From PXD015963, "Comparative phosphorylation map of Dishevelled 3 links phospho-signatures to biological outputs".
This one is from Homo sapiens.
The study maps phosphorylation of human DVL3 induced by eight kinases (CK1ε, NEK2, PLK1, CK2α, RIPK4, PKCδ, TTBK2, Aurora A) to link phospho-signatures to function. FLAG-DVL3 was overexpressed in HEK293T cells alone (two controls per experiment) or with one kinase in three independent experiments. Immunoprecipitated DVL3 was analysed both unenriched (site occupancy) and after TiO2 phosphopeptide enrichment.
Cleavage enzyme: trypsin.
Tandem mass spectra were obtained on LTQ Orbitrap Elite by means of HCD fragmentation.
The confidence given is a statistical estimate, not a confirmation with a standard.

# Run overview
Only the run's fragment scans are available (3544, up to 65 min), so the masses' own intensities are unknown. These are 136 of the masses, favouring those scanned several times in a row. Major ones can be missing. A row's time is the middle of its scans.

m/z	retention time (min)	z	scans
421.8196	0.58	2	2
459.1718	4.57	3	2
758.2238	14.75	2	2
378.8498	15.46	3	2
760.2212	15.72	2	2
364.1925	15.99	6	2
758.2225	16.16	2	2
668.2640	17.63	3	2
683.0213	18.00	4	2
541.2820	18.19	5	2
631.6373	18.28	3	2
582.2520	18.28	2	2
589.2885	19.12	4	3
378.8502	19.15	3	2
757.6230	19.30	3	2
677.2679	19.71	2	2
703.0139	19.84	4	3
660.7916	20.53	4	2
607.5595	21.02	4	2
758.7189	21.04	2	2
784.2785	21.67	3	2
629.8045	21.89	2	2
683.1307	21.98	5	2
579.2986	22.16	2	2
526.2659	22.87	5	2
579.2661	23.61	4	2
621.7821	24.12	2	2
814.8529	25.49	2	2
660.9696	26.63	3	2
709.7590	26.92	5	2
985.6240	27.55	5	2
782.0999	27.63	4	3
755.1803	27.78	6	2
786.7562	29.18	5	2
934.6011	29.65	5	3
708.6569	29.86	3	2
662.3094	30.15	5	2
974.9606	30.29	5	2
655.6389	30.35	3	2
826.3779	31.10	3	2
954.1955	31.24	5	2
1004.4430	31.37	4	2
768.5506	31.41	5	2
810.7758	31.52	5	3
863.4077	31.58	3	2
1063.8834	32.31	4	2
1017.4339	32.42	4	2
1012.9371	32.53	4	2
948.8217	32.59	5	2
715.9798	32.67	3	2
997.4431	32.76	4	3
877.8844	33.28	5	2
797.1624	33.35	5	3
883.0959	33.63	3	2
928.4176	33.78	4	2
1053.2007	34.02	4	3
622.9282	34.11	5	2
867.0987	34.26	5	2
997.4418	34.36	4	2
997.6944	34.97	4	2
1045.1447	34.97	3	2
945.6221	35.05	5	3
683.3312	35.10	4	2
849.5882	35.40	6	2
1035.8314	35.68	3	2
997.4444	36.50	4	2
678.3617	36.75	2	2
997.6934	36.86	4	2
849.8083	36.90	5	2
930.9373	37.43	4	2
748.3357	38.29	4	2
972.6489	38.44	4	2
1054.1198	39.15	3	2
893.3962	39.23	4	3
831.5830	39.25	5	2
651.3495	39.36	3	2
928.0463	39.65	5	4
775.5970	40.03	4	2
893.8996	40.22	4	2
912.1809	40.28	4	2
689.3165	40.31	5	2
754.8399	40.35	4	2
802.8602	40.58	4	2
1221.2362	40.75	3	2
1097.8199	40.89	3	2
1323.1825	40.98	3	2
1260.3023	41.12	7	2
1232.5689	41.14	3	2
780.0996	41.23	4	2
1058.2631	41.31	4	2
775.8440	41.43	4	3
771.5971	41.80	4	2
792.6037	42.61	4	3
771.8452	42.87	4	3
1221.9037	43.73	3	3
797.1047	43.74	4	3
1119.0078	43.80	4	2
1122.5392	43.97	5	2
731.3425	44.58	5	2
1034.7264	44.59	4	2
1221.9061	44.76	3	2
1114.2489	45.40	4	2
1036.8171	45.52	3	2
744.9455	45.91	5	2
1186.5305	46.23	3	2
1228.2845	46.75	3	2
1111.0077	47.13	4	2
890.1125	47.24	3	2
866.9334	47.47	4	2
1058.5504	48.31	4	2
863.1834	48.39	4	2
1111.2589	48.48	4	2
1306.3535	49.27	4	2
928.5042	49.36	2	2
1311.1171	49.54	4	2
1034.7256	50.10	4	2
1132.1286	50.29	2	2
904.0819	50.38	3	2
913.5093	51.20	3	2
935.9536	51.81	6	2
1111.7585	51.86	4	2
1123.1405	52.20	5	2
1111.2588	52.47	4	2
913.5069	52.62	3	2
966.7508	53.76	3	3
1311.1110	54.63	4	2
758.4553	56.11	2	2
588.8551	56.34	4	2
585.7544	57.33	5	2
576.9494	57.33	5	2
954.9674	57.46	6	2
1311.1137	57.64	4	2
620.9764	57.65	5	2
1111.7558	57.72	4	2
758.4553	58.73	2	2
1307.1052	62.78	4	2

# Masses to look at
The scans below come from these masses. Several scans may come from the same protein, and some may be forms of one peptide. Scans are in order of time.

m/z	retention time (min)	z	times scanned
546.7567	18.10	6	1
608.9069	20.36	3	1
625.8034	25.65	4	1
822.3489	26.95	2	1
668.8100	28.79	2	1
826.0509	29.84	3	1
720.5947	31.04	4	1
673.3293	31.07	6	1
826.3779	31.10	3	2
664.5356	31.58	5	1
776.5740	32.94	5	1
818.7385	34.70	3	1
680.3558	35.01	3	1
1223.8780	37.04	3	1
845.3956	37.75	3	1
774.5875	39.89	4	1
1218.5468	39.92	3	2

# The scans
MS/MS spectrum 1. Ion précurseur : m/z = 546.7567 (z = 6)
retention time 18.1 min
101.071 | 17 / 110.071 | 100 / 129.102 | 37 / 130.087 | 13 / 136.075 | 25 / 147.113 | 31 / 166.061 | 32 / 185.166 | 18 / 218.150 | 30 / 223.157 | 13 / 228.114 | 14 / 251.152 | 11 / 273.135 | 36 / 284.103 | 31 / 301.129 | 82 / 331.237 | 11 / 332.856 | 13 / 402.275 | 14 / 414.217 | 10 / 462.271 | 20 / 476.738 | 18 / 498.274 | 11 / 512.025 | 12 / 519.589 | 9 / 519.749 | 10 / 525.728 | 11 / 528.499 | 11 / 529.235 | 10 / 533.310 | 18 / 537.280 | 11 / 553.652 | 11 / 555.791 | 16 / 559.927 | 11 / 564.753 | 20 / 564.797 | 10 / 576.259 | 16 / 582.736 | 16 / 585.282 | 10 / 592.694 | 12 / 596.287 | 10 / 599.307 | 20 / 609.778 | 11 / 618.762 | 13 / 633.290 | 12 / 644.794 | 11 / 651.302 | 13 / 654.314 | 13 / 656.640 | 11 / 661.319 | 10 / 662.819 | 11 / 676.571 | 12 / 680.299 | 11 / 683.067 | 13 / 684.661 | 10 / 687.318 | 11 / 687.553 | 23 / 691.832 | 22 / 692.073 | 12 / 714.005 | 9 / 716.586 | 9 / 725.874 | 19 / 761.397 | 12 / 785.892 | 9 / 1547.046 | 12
Labelled peaks:
110.071: immonium H
301.129: b(2)
129.102: y(1)-H2O
273.135: a(2)
147.113: y(1)
218.150: y(2)
136.075: immonium Y
599.307: y(11)++
101.071: immonium Q
555.791: y(10)++
402.275: y(4)
130.087: y(1)-NH3
223.157: HL-CO internal
251.152: HL internal
331.237: y(3)
498.274: y(9)++
684.661: y(20)+++
414.217: b(3)
785.892: y(15)++
Peptide candidates:
#1 YHLVDKEHDSAEGSHTSGQSN(deam)GRDHQALAK	0.85
Source protein: Protein argonaute-2 (AGO2, Q9UKV8)

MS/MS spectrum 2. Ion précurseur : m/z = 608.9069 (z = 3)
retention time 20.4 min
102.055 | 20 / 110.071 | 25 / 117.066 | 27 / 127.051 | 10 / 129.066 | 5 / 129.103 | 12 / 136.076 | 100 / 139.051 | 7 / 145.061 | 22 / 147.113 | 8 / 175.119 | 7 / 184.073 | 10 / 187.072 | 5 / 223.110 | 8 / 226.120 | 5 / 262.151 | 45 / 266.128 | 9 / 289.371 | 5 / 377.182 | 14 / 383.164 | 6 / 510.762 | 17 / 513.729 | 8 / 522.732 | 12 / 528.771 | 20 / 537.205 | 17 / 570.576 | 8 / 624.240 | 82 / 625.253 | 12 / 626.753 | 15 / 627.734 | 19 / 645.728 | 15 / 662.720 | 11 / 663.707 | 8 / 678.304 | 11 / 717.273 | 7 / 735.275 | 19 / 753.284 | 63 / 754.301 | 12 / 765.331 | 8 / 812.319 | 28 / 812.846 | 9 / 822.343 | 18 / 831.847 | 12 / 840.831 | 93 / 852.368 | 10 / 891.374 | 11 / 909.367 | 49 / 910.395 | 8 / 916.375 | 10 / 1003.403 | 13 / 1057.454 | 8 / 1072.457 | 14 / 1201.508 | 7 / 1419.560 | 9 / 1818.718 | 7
Labelled peaks:
136.076: immonium Y
840.831: y(14)++
624.240: y(5)
753.284: y(6)
909.367: b(9)
262.151: y(2)
812.319: y(13)++
117.066: a(2)
145.061: b(2)
102.055: immonium E
735.275: y(6)-H2O
822.343: b(8)
537.205: y(4)
377.182: y(3)
127.051: b(2)-H2O
184.073: b(3)-H2O
1419.560: y(11)-H2O
175.119: y(1)
187.072: GE internal
Peptide candidates:
#1 GSGGERYDSYESC(cam)DSR	0.99
Source protein: A-kinase anchor protein 8-like (AKAP8L, Q9ULX6)

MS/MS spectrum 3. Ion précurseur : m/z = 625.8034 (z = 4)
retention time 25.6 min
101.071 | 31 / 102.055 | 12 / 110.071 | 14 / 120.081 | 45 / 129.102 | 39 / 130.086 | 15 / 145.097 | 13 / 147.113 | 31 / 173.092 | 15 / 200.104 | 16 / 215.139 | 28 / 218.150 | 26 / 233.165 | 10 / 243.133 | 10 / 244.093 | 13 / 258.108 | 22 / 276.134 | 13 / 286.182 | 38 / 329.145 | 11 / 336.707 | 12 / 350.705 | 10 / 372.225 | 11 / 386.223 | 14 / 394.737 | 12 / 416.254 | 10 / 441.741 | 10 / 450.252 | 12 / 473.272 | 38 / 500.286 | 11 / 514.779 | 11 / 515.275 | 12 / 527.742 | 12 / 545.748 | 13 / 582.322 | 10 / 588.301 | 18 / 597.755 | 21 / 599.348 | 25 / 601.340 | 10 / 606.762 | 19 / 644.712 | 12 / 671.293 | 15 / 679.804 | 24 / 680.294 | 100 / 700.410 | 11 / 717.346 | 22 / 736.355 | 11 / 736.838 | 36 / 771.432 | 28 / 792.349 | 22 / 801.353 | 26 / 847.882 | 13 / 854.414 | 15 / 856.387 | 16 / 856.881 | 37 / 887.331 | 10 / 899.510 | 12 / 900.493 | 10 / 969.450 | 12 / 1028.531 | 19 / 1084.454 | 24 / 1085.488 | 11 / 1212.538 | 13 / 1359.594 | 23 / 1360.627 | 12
Labelled peaks:
680.294: y(12)++
120.081: immonium F
129.102: b(2)++
473.272: y(5)
856.881: y(15)-NH3++
736.838: y(13)++
147.113: y(1)
101.071: immonium Q
215.139: EI-CO internal
771.432: b(7)
801.353: y(14)++
218.150: y(2)
599.348: b(5)
1084.454: y(10)
1359.594: y(12)
258.108: QE internal
792.349: y(14)-H2O++
717.346: y(7)
597.755: y(11)-H2O++
1028.531: b(9)
606.762: y(11)++
588.301: y(6)
856.387: y(15)-H2O++
200.104: AQ internal
671.293: y(12)-H2O++
854.414: y(8)
130.086: y(1)-NH3
173.092: TA internal
386.223: b(7)++
110.071: immonium H
244.093: DQ internal
145.097: TA-CO internal
276.134: FQ internal
102.055: immonium E
899.510: b(8)
450.252: b(8)++
514.779: b(9)++
372.225: b(3)
500.286: b(4)
329.145: AQE internal
700.410: b(6)
243.133: EI internal
350.705: b(6)++
441.741: b(8)-NH3++
582.322: b(5)-NH3
416.254: y(4)
Peptide candidates:
#1 KKDQVTAQEIFQDN(deam)HEDGPTAK	0.95
Source protein: X-ray repair cross-complementing protein 5 (XRCC5, P13010)

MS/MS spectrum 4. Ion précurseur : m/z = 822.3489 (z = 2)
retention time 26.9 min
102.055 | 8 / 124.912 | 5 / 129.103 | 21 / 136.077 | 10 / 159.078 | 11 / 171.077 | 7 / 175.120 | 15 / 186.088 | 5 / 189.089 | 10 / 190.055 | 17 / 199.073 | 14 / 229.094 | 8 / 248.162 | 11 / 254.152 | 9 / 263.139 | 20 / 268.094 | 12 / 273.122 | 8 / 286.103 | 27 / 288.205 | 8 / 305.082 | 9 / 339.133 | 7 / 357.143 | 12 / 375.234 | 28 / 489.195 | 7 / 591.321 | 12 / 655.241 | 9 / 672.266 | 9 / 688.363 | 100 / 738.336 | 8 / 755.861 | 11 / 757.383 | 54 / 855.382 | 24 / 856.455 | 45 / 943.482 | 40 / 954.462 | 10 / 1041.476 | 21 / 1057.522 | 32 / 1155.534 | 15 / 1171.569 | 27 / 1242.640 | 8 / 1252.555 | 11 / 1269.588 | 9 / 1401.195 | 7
Labelled peaks:
688.363: y(6)
757.383: y(7)-H3PO4
856.455: y(8)-H3PO4
943.482: y(9)-H3PO4
1057.522: y(10)-H3PO4
375.234: y(3)
1171.569: y(11)-H3PO4
286.103: b(3)-H2O
1041.476: y(9)
175.120: y(1)
199.073: b(2)-H2O
357.143: b(4)-H2O
591.321: y(5)
159.078: SA internal
189.089: a(2)
672.266: b(7)-H2O
273.122: SAN internal
229.094: NN internal
288.205: y(2)
102.055: a(1)
489.195: b(5)
186.088: AN internal
Peptide candidates:
#1 ESSANNSVS(ph)PSESLR	0.99
Source protein: Transducin-like enhancer protein 3 (TLE3, Q04726)

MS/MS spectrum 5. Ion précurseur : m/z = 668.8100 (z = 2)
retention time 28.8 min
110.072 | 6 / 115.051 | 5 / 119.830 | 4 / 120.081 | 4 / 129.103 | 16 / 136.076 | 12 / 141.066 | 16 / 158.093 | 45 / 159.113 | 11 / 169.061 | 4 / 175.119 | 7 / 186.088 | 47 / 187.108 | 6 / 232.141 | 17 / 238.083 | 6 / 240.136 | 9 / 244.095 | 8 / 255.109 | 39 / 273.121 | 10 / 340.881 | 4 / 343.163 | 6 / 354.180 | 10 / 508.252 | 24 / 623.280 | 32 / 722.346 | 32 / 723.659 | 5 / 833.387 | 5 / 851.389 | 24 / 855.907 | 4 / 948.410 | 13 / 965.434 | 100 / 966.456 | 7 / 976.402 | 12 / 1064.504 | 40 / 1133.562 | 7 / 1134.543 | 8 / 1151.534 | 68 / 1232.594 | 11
Labelled peaks:
965.434: y(8)
1151.534: y(10)
186.088: b(2)
158.093: a(2)
1064.504: y(9)
255.109: b(3)-H2O
722.346: y(6)
623.280: y(5)
508.252: y(4)
851.389: y(7)
232.141: y(2)
948.410: y(8)-NH3
159.113: SV-CO internal
273.121: b(3)
354.180: b(4)-H2O
244.095: NE internal
175.119: y(1)
187.108: SV internal
343.163: VNE internal
833.387: y(7)-H2O
169.061: b(2)-NH3
120.081: immonium F
Peptide candidates:
#1 NASVNEVDFEGR	0.99
Source protein: Receptor-interacting serine/threonine-protein kinase 4 (RIPK4, P57078)

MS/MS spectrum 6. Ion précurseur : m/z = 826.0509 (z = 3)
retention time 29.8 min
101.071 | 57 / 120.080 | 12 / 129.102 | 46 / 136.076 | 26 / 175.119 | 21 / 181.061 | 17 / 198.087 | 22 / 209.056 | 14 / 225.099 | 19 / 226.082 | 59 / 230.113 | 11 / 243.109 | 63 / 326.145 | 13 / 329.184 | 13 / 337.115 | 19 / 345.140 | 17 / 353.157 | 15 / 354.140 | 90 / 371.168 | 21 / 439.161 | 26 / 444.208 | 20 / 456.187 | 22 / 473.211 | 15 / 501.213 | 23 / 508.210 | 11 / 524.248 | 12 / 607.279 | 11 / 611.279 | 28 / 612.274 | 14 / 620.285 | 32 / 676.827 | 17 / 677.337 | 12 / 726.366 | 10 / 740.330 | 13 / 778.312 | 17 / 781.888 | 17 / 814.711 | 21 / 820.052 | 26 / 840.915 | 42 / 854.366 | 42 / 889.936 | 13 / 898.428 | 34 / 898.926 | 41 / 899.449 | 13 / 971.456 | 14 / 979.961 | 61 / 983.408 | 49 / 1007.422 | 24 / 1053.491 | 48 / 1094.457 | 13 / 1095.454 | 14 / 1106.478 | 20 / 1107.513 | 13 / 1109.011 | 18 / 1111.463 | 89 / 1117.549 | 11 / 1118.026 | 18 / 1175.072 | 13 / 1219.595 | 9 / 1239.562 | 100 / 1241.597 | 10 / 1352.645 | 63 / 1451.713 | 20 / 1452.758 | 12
Labelled peaks:
1239.562: y(10)
354.140: b(3)-NH3
1111.463: y(9)
1352.645: y(11)
243.109: b(2)
979.961: y(16)++
226.082: b(2)-NH3
101.071: a(1)
983.408: y(8)
1053.491: y(17)++
854.366: y(7)
840.915: y(14)++
898.926: y(15)++ M+1
898.428: y(15)++
620.285: y(10)++
611.279: y(5)
820.052: prec-H2O+++
136.076: immonium Y
1007.422: b(8)-H2O
501.213: b(4)-NH3
175.119: y(1)
371.168: b(3)
1451.713: y(12)
444.208: DTQV internal
225.099: b(2)-H2O
1109.011: y(18)-NH3++
676.827: y(11)++
778.312: b(6)-H2O
345.140: DTQ internal
353.157: b(3)-H2O
971.456: y(16)-NH3++
740.330: y(6)
329.184: TQV internal
524.248: y(4)
120.080: immonium F
230.113: TQ internal
726.366: y(12)++
Peptide candidates:
#1 QNQFYDTQVIKQENESGYER	0.99
Source protein: Heterogeneous nuclear ribonucleoprotein U-like protein 1 (HNRNPUL1, Q9BUJ2)

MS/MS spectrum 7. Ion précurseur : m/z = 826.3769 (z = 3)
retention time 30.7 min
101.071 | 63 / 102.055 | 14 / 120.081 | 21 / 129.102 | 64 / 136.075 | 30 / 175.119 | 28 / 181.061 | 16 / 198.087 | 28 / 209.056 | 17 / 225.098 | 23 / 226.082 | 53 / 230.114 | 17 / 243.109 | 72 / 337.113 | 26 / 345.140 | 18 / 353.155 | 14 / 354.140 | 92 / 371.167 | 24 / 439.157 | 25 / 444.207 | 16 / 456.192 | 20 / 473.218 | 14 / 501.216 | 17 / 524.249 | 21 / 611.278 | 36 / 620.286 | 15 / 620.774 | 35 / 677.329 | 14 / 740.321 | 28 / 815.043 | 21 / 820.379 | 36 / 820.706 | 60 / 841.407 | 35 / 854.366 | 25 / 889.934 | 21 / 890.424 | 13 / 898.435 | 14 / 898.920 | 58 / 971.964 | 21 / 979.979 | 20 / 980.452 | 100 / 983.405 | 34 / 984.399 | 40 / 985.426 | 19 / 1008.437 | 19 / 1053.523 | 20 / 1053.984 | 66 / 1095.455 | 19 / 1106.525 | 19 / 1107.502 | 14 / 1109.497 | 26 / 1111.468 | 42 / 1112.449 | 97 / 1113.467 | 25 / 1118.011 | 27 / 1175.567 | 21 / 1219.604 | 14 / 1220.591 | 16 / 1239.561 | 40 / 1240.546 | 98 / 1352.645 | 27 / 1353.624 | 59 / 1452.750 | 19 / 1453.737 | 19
Against scan 6, this peptide measures about 0.98 Da heavier. Shared peaks include scan 6's b(2), b(3), y(1), y(4), y(5), y(6), y(7) and y(8). Moved by the same mass, divided by the ion's charge: that scan's y(9) to 1112.449, y(10) to 1240.546, y(10)++ to 620.774, y(11) to 1353.624, y(14)++ to 841.407.
Labelled peaks:
980.452: y(16)++
1240.546: y(10)
1112.449: y(9)
354.140: b(3)-NH3
243.109: b(2)
1053.984: y(17)++
101.071: a(1)
820.706: prec-NH3+++
1353.624: y(11)
898.920: y(15)++
226.082: b(2)-NH3
820.379: prec-H2O+++
611.278: y(5)
841.407: y(14)++
620.774: y(10)++
983.405: y(8)
136.075: immonium Y
175.119: y(1)
740.321: y(6)
1118.011: y(18)++
1109.497: y(18)-NH3++
854.366: y(7)
371.167: b(3)
225.098: b(2)-H2O
120.081: immonium F
524.249: y(4)
345.140: DTQ internal
501.216: b(4)-NH3
230.114: TQ internal
444.207: DTQV internal
102.055: immonium E
353.155: b(3)-H2O
Peptide candidates:
#1 QNQFYDTQVIKQ(deam)ENESGYER	0.75
#2 QNQFYDTQ(deam)VIKQENESGYER	0.15
Source protein: Heterogeneous nuclear ribonucleoprotein U-like protein 1 (HNRNPUL1, Q9BUJ2)

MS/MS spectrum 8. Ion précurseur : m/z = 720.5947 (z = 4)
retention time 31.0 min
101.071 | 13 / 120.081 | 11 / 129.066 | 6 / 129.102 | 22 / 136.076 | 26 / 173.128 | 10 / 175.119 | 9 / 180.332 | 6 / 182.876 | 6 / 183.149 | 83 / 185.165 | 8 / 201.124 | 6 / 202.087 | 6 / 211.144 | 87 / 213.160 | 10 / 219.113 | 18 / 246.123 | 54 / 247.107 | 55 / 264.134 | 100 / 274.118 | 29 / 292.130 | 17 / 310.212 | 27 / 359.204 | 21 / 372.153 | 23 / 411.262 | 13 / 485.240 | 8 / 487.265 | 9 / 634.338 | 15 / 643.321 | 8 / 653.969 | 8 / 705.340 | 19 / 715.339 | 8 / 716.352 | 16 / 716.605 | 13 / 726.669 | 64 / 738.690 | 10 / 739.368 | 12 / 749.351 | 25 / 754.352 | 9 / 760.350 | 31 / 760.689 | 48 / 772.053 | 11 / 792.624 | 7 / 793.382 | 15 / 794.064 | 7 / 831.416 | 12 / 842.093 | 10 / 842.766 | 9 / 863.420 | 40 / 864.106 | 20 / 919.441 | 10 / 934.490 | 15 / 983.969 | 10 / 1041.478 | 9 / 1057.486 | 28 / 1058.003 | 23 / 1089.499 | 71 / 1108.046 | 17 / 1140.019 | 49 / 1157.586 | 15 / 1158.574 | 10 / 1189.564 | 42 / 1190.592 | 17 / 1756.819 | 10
Labelled peaks:
264.134: a(2)
211.144: PL internal
183.149: PL-CO internal
1089.499: y(18)++
726.669: y(18)+++
1140.019: y(19)++
760.689: y(19)+++ M+1
1189.564: y(20)++
863.420: y(22)+++
760.350: y(19)+++
274.118: b(2)-H2O
1057.486: b(18)-NH3++
310.212: PLV internal
136.076: immonium Y
749.351: y(6)
372.153: b(3)-NH3
359.204: y(3)
292.130: b(2)
716.352: prec-NH3++++
793.382: y(20)+++
634.338: y(5)
934.490: y(8)
716.605: prec-NH3++++ M+1
411.262: PLVT internal
101.071: a(1)
120.081: immonium F
173.128: VT-CO internal
213.160: LV internal
919.441: y(15)++
983.969: y(16)++
487.265: y(4)
175.119: y(1)
185.165: LV-CO internal
485.240: b(4)-NH3
201.124: VT internal
Peptide candidates:
#1 QYPLVTPNEERNVM(ox)EEGKDFQPSR	0.99
Source protein: Coatomer subunit beta' (COPB2, P35606)

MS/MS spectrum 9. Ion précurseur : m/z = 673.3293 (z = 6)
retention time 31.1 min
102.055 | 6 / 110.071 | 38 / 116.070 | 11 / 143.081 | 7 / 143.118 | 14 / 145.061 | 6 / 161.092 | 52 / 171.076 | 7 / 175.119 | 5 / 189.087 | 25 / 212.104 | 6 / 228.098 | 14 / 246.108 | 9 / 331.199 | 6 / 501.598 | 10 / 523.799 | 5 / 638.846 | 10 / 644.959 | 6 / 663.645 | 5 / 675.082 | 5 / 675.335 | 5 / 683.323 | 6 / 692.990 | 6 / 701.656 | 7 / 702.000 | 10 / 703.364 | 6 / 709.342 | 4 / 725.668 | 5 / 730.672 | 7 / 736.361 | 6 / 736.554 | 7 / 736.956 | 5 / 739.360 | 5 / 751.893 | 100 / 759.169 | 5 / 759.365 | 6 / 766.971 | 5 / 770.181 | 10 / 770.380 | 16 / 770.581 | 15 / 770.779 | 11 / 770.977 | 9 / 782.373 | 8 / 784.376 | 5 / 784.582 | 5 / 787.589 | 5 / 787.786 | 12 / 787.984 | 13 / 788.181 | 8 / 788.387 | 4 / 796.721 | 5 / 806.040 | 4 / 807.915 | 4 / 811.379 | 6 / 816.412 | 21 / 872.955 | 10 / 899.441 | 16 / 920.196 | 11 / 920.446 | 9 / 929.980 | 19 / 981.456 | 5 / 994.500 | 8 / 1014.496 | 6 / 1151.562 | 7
Labelled peaks:
751.893: y(13)++
161.092: a(2)
110.071: immonium H
189.087: b(2)
816.412: y(14)++
929.980: y(16)++
899.441: y(24)+++
228.098: b(3)-H2O
638.846: y(11)++
872.955: y(15)++
501.598: y(13)+++
246.108: b(3)
994.500: y(17)++
171.076: b(2)-H2O
145.061: SG internal
703.364: y(12)++
102.055: immonium E
683.323: b(20)+++
212.104: PN internal
523.799: y(9)++
175.119: y(1)
Peptide candidates:
#1 TSGIGDSRPPSFHPNVSSSHENLEPETETESVVSLRR	0.90
Source protein: Segment polarity protein dishevelled homolog DVL-2 (DVL2, O14641)

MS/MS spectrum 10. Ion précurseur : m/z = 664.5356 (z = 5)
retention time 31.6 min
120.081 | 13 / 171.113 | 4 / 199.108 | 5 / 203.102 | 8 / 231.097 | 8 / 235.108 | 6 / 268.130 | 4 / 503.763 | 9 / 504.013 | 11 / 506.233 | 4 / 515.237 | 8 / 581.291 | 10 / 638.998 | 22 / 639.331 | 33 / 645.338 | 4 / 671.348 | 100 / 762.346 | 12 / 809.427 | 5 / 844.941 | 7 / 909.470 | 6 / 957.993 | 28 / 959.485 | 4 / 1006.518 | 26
Labelled peaks:
671.348: y(17)+++
639.331: y(16)+++ M+1
957.993: y(16)++
1006.518: y(17)++
638.998: y(16)+++
120.081: immonium F
762.346: b(7)
581.291: y(9)++
203.102: a(2)
515.237: b(10)-H2O++
231.097: b(2)
844.941: y(14)++
235.108: SF internal
909.470: y(15)++
199.108: PT internal
809.427: y(13)++
171.113: PT-CO internal
506.233: b(4)
645.338: y(10)++
Peptide candidates:
#1 TEM(ox)KQGAPTSFLPPEASQLKPDRQQFQSR	0.90
Source protein: Heterogeneous nuclear ribonucleoprotein U-like protein 1 (HNRNPUL1, Q9BUJ2)

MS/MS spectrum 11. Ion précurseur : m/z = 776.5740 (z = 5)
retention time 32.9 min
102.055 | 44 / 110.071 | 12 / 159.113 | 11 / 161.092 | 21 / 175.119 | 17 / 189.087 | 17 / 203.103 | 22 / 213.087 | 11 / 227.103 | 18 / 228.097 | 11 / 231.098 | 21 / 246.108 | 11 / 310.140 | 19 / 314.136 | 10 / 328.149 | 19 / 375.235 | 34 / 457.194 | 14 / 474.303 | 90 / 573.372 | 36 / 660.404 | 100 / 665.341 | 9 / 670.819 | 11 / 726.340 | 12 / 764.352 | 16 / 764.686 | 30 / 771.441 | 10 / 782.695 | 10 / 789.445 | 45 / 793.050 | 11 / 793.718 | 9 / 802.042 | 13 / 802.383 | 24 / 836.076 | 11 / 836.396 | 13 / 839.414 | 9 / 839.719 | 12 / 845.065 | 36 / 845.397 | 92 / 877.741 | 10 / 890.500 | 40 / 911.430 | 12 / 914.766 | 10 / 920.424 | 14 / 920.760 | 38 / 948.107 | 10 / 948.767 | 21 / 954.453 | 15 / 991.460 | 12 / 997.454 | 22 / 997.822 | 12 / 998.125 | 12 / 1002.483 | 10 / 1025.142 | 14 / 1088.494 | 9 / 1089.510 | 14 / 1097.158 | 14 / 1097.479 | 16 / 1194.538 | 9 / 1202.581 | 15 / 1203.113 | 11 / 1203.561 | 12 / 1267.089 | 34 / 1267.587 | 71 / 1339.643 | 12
Against scan 9, this peptide measures about 156.10 Da lighter. Recurring here: that scan's b(2), b(3) and y(1).
Labelled peaks:
660.404: y(6)
845.397: b(24)+++ M+1
474.303: y(4)
1267.587: b(24)++ M+1
789.445: y(7)
102.055: immonium E
890.500: y(8)
920.760: b(26)+++ M+1
573.372: y(5)
845.065: b(24)+++
1267.089: b(24)++
375.235: y(3)
764.686: b(22)+++ M+1
802.383: b(23)+++ M+1
203.103: ET-CO internal
161.092: a(2)
231.098: ET internal
310.140: PET-H2O internal
328.149: PET internal
227.103: EP internal
175.119: y(1)
189.087: b(2)
764.352: b(22)+++
1202.581: b(12)
457.194: EPET internal
920.424: b(26)+++
802.042: b(23)+++
1339.643: b(13)
726.340: b(21)+++
110.071: immonium H
213.087: ET-H2O internal
228.097: b(3)-H2O
246.108: b(3)
771.441: y(7)-H2O
Peptide candidates:
#1 TSGIGDSRPPSFHPNVSSSHENLEPETETESVVSLR	0.90
Source protein: Segment polarity protein dishevelled homolog DVL-2 (DVL2, O14641)

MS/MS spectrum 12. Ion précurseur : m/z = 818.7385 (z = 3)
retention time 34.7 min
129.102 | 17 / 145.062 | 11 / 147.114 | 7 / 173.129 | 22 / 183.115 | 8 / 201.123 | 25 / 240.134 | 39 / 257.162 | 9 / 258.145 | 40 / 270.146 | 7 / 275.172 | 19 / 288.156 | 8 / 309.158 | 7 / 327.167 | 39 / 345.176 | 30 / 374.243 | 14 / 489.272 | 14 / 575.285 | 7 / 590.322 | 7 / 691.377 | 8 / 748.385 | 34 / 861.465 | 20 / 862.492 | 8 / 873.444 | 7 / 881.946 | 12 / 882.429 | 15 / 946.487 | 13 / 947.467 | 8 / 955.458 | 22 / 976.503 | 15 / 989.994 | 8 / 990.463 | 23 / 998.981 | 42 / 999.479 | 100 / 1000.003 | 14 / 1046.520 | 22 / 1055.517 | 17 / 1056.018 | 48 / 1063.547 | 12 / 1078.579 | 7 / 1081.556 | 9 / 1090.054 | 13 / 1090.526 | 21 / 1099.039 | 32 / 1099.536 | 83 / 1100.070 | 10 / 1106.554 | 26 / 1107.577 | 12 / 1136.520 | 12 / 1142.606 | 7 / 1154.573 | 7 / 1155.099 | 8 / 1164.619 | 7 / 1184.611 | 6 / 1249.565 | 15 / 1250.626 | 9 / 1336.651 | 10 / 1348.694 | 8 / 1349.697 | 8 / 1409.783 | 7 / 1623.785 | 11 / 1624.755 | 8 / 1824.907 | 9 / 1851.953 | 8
Labelled peaks:
998.981: y(18)++
258.145: b(3)
327.167: b(4)-H2O
240.134: b(3)-H2O
748.385: y(7)
1099.039: y(20)++
345.176: b(4)
1106.554: b(10)
201.123: SL internal
990.463: y(18)-NH3++
173.129: SL-CO internal
1046.520: y(10)-NH3
955.458: y(17)++
1090.526: b(21)++
861.465: y(8)
275.172: y(2)
1055.517: y(19)++
129.102: y(1)-H2O
882.429: b(17)++
976.503: y(9)
374.243: y(3)
489.272: y(4)
1063.547: y(10)
145.062: b(2)
257.162: y(2)-H2O
183.115: SL-H2O internal
288.156: SLS internal
270.146: SLS-H2O internal
147.114: y(1)
590.322: y(5)
1154.573: b(22)++
Peptide candidates:
#1 GSLSLSFEREPSTSDLGTTDVQK	0.99
Source protein: Receptor-interacting serine/threonine-protein kinase 4 (RIPK4, P57078)

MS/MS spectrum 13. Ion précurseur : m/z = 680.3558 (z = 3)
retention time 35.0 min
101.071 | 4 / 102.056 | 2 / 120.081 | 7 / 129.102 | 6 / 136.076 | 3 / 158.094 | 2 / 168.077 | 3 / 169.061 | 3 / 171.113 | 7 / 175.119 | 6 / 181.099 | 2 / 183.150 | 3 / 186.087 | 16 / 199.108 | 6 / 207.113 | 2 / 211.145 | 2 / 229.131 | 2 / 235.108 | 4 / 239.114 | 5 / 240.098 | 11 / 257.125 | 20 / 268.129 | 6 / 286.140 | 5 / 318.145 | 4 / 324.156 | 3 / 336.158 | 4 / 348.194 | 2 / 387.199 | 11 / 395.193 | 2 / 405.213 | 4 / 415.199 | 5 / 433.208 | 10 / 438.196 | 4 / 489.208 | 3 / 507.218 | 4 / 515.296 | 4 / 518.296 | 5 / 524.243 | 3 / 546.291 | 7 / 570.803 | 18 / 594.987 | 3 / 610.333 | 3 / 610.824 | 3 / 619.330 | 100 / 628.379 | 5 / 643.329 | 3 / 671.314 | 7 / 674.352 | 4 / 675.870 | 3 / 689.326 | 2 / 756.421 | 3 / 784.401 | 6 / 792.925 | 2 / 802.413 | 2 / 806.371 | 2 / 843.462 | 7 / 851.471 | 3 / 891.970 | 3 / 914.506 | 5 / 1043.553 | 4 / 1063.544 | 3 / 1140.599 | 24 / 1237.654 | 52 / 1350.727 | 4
Labelled peaks:
619.330: y(11)++
1237.654: y(11)
1140.599: y(10)
257.125: b(3)
570.803: y(10)++
186.087: b(2)
240.098: b(3)-NH3
387.199: y(3)
433.208: PTSF internal
120.081: immonium F
546.291: PTSFL internal
671.314: b(7)-H2O
171.113: PT-CO internal
843.462: y(7)
784.401: b(8)-H2O
268.129: PTS-H2O internal
199.108: PT internal
175.119: y(1)
286.140: PTS internal
914.506: y(8)
239.114: b(3)-H2O
628.379: y(5)
235.108: SF internal
101.071: a(1)
1350.727: y(12)
318.145: TSF-H2O internal
515.296: y(4)
674.352: prec-H2O+++
336.158: TSF internal
1043.553: y(9)
438.196: b(5)-NH3
524.243: b(6)-H2O
610.333: y(11)-H2O++
675.870: y(12)++
324.156: PPE internal
610.824: y(11)-NH3++
594.987: y(16)+++
169.061: b(2)-NH3
891.970: y(16)++
168.077: b(2)-H2O
183.150: LP-CO internal
395.193: PPEA internal
102.056: immonium E
802.413: b(8)
158.094: a(2)
211.145: LP internal
689.326: b(7)
348.194: SFL internal
792.925: y(14)++
181.099: PT-H2O internal
207.113: SF-CO internal
229.131: a(3)
Peptide candidates:
#1 QGAPTSFLPPEASQLKPDR	0.99
Source protein: Heterogeneous nuclear ribonucleoprotein U-like protein 1 (HNRNPUL1, Q9BUJ2)

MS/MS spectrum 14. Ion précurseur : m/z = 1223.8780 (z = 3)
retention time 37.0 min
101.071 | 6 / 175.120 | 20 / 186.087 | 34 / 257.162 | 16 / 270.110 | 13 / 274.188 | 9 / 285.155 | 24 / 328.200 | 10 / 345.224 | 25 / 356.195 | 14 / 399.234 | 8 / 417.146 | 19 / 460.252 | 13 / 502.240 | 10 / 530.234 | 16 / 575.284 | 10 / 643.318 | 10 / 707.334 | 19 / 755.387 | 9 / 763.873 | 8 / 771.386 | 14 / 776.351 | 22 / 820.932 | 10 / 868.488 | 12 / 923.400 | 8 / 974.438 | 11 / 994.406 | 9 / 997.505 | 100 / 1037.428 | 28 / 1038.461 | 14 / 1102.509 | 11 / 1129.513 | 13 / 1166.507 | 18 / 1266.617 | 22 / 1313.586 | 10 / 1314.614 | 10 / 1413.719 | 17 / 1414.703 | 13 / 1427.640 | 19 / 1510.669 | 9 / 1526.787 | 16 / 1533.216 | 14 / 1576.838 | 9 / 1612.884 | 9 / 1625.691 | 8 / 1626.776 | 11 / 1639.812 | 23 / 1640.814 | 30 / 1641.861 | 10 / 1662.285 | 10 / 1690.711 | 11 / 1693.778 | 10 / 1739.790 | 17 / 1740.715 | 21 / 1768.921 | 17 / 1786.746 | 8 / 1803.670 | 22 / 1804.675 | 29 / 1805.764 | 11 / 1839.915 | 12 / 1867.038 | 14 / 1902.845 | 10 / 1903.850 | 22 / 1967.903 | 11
Labelled peaks:
997.505: b(11)
186.087: b(3)
345.224: y(3)
285.155: b(4)
1266.617: b(14)
175.120: y(1)
257.162: y(2)-NH3
356.195: b(5)
460.252: y(4)
270.110: PGD internal
328.200: y(3)-NH3
575.284: y(5)
1693.778: y(31)-H3PO4++
274.188: y(2)
755.387: b(9)
399.234: RIE internal
101.071: immonium Q
Peptide candidates:
#1 GGAVAADGRIEPGDMLLQVNDVNFENMS(ph)NDDAVR	0.90
Source protein: Putative segment polarity protein dishevelled homolog DVL1P1 (DVL1P1, P54792) (or a close relative)

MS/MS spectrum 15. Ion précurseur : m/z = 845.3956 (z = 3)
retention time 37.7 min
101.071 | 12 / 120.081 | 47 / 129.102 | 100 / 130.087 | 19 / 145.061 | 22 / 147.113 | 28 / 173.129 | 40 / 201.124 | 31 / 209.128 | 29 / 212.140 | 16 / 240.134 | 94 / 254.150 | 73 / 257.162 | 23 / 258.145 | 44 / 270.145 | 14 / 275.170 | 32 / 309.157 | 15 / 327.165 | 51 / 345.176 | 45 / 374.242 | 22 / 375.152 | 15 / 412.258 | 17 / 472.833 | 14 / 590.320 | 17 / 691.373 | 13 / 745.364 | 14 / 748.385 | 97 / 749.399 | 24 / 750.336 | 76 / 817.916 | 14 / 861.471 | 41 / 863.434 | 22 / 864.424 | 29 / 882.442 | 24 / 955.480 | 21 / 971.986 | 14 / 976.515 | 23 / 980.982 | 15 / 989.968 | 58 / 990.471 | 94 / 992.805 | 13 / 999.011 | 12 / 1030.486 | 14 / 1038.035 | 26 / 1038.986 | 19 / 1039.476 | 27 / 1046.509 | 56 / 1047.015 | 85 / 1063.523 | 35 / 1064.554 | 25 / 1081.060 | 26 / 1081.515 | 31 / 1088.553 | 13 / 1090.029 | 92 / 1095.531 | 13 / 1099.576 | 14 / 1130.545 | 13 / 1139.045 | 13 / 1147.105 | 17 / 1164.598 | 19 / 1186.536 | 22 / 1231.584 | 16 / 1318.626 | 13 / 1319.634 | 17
Against scan 12, the neutral mass is about 79.97 Da heavier. Recurring here: that scan's b(4), y(1), y(2), y(3), y(5), y(7), y(8) and y(10). Moved by the same mass: that scan's b(10) to 1186.536.
Labelled peaks:
129.102: y(1)-H2O
748.385: y(7)
990.471: y(18)-H3PO4++ M+1
240.134: b(3)-H2O
1090.029: y(20)-H3PO4++
989.968: y(18)-H3PO4++
1046.509: y(10)-NH3
327.165: b(4)-H2O
120.081: immonium F
345.176: b(4)
258.145: b(3)
861.471: y(8)
173.129: SL-CO internal
1063.523: y(10)
275.170: y(2)
201.124: SL internal
1081.515: b(21)-H3PO4++
147.113: y(1)
1039.476: b(9)-H2O
257.162: y(2)-H2O
145.061: b(2)
374.242: y(3)
1186.536: b(10)
130.087: y(1)-NH3
1164.598: y(11)
590.320: y(5)
375.152: GTTD internal
691.373: y(6)
1088.553: b(10)-H3PO4
101.071: immonium Q
Peptide candidates:
#1 GSLSLS(ph)FEREPSTSDLGTTDVQK	0.60
#2 GSLSLSFEREPS(ph)TSDLGTTDVQK	0.25
#3 GSLSLSFEREPST(ph)SDLGTTDVQK	0.10
Source protein: Receptor-interacting serine/threonine-protein kinase 4 (RIPK4, P57078)

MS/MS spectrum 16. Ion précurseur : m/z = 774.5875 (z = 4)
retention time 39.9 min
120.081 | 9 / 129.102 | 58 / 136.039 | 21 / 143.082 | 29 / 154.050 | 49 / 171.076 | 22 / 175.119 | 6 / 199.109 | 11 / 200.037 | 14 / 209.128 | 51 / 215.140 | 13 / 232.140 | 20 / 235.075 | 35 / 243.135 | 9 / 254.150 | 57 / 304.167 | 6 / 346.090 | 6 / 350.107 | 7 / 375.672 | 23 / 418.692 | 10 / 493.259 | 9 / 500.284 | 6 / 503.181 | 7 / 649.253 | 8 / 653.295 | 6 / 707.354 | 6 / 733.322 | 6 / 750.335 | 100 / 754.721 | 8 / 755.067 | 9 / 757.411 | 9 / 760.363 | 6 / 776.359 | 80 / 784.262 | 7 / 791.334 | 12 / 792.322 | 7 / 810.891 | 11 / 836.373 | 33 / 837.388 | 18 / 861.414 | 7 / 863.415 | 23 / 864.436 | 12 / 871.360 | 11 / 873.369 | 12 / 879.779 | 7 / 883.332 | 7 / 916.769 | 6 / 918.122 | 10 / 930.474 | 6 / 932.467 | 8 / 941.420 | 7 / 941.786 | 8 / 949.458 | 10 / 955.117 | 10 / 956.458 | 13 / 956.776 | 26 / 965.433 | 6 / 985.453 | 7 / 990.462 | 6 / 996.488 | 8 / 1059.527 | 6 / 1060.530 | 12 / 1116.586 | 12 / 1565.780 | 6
Labelled peaks:
750.335: y(6)
235.075: b(2)
375.672: y(6)++
863.415: y(7)
171.076: b(2)-CH4SO
232.140: y(2)
120.081: immonium F
493.259: y(4)
792.322: y(13)-H2O++
350.107: b(3)
733.322: y(6)-NH3
304.167: FGV internal
175.119: y(1)
Peptide candidates:
#1 SM(ox)DQDFGVVKEEIS(ph)DDNARLPC(cam)FNGR	0.80
#2 S(ph)M(ox)DQDFGVVKEEISDDNARLPC(cam)FNGR	0.05
Source protein: Segment polarity protein dishevelled homolog DVL-2 (DVL2, O14641)

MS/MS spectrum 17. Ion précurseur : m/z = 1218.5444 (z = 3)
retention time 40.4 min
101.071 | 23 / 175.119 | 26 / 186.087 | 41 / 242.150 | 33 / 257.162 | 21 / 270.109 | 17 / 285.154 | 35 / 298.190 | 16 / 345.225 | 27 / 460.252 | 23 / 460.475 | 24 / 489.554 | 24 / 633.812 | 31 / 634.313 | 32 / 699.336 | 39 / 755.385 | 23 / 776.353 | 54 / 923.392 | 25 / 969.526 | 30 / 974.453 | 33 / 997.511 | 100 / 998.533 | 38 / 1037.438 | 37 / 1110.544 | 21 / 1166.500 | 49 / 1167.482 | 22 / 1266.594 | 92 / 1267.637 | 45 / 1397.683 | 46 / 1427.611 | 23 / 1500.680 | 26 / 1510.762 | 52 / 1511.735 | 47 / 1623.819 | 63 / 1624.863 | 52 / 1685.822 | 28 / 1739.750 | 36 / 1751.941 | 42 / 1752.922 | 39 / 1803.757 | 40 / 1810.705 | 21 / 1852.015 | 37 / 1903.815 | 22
Labelled peaks:
997.511: b(11)
1266.594: b(14)
1623.819: b(17)
776.353: y(7)
1510.762: b(16)
186.087: b(3)
699.336: b(15)++
1037.438: y(9)
285.154: b(4)
242.150: LQ internal
634.313: b(14)++ M+1
633.812: b(14)++
345.225: y(3)
175.119: y(1)
923.392: y(8)
101.071: immonium Q
755.385: b(9)
460.252: y(4)
1427.611: y(12)
257.162: y(2)-NH3
270.109: PGD internal
Peptide candidates:
#1 GGAVAADGRIEPGDMLLQVNDM(ox)NFENM(ox)SNDDAVR	0.90
Source protein: Segment polarity protein dishevelled homolog DVL-2 (DVL2, O14641)

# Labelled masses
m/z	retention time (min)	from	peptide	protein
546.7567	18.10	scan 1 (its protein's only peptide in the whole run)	YHLVDKEHDSAEGSHTSGQSN(deam)GRDHQALAK	AGO2 (rests on one peptide)
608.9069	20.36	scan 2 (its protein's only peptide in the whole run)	GSGGERYDSYESC(cam)DSR	AKAP8L (rests on one peptide)
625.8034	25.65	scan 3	KKDQVTAQEIFQDN(deam)HEDGPTAK	XRCC5
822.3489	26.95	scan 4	ESSANNSVS(ph)PSESLR	TLE3
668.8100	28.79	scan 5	NASVNEVDFEGR	RIPK4
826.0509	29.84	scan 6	QNQFYDTQVIKQENESGYER	HNRNPUL1
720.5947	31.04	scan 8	QYPLVTPNEERNVM(ox)EEGKDFQPSR	COPB2
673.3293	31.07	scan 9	TSGIGDSRPPSFHPNVSSSHENLEPETETESVVSLRR	DVL2
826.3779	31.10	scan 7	QNQFYDTQVIKQ(deam)ENESGYER (site uncertain)	HNRNPUL1
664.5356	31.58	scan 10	TEM(ox)KQGAPTSFLPPEASQLKPDRQQFQSR	HNRNPUL1
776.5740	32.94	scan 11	TSGIGDSRPPSFHPNVSSSHENLEPETETESVVSLR	DVL2
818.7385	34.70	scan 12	GSLSLSFEREPSTSDLGTTDVQK	RIPK4
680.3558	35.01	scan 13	QGAPTSFLPPEASQLKPDR	HNRNPUL1
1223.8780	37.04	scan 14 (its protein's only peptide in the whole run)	GGAVAADGRIEPGDMLLQVNDVNFENMS(ph)NDDAVR	DVL1P1 (or a close relative) (rests on one peptide)
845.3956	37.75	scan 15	GSLSLS(ph)FEREPSTSDLGTTDVQK (site uncertain)	RIPK4
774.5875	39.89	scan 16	SM(ox)DQDFGVVKEEIS(ph)DDNARLPC(cam)FNGR (site uncertain)	DVL2
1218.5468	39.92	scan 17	GGAVAADGRIEPGDMLLQVNDM(ox)NFENM(ox)SNDDAVR	DVL2

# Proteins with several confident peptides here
- Scans 5, 12 and 15: 2 peptides of Receptor-interacting serine/threonine-protein kinase 4 (RIPK4, P57078). These scans cover residues 433-455 and 575-586 of its 832 residues.
- Scans 6, 7, 10 and 13: 3 peptides of Heterogeneous nuclear ribonucleoprotein U-like protein 1 (HNRNPUL1, Q9BUJ2). These scans cover residues 107-126 and 143-171 of its 856 residues.
- Scans 9, 11, 16 and 17: 4 peptides of Segment polarity protein dishevelled homolog DVL-2 (DVL2, O14641). These scans cover residues 59-84, 125-161 and 302-335 of its 736 residues.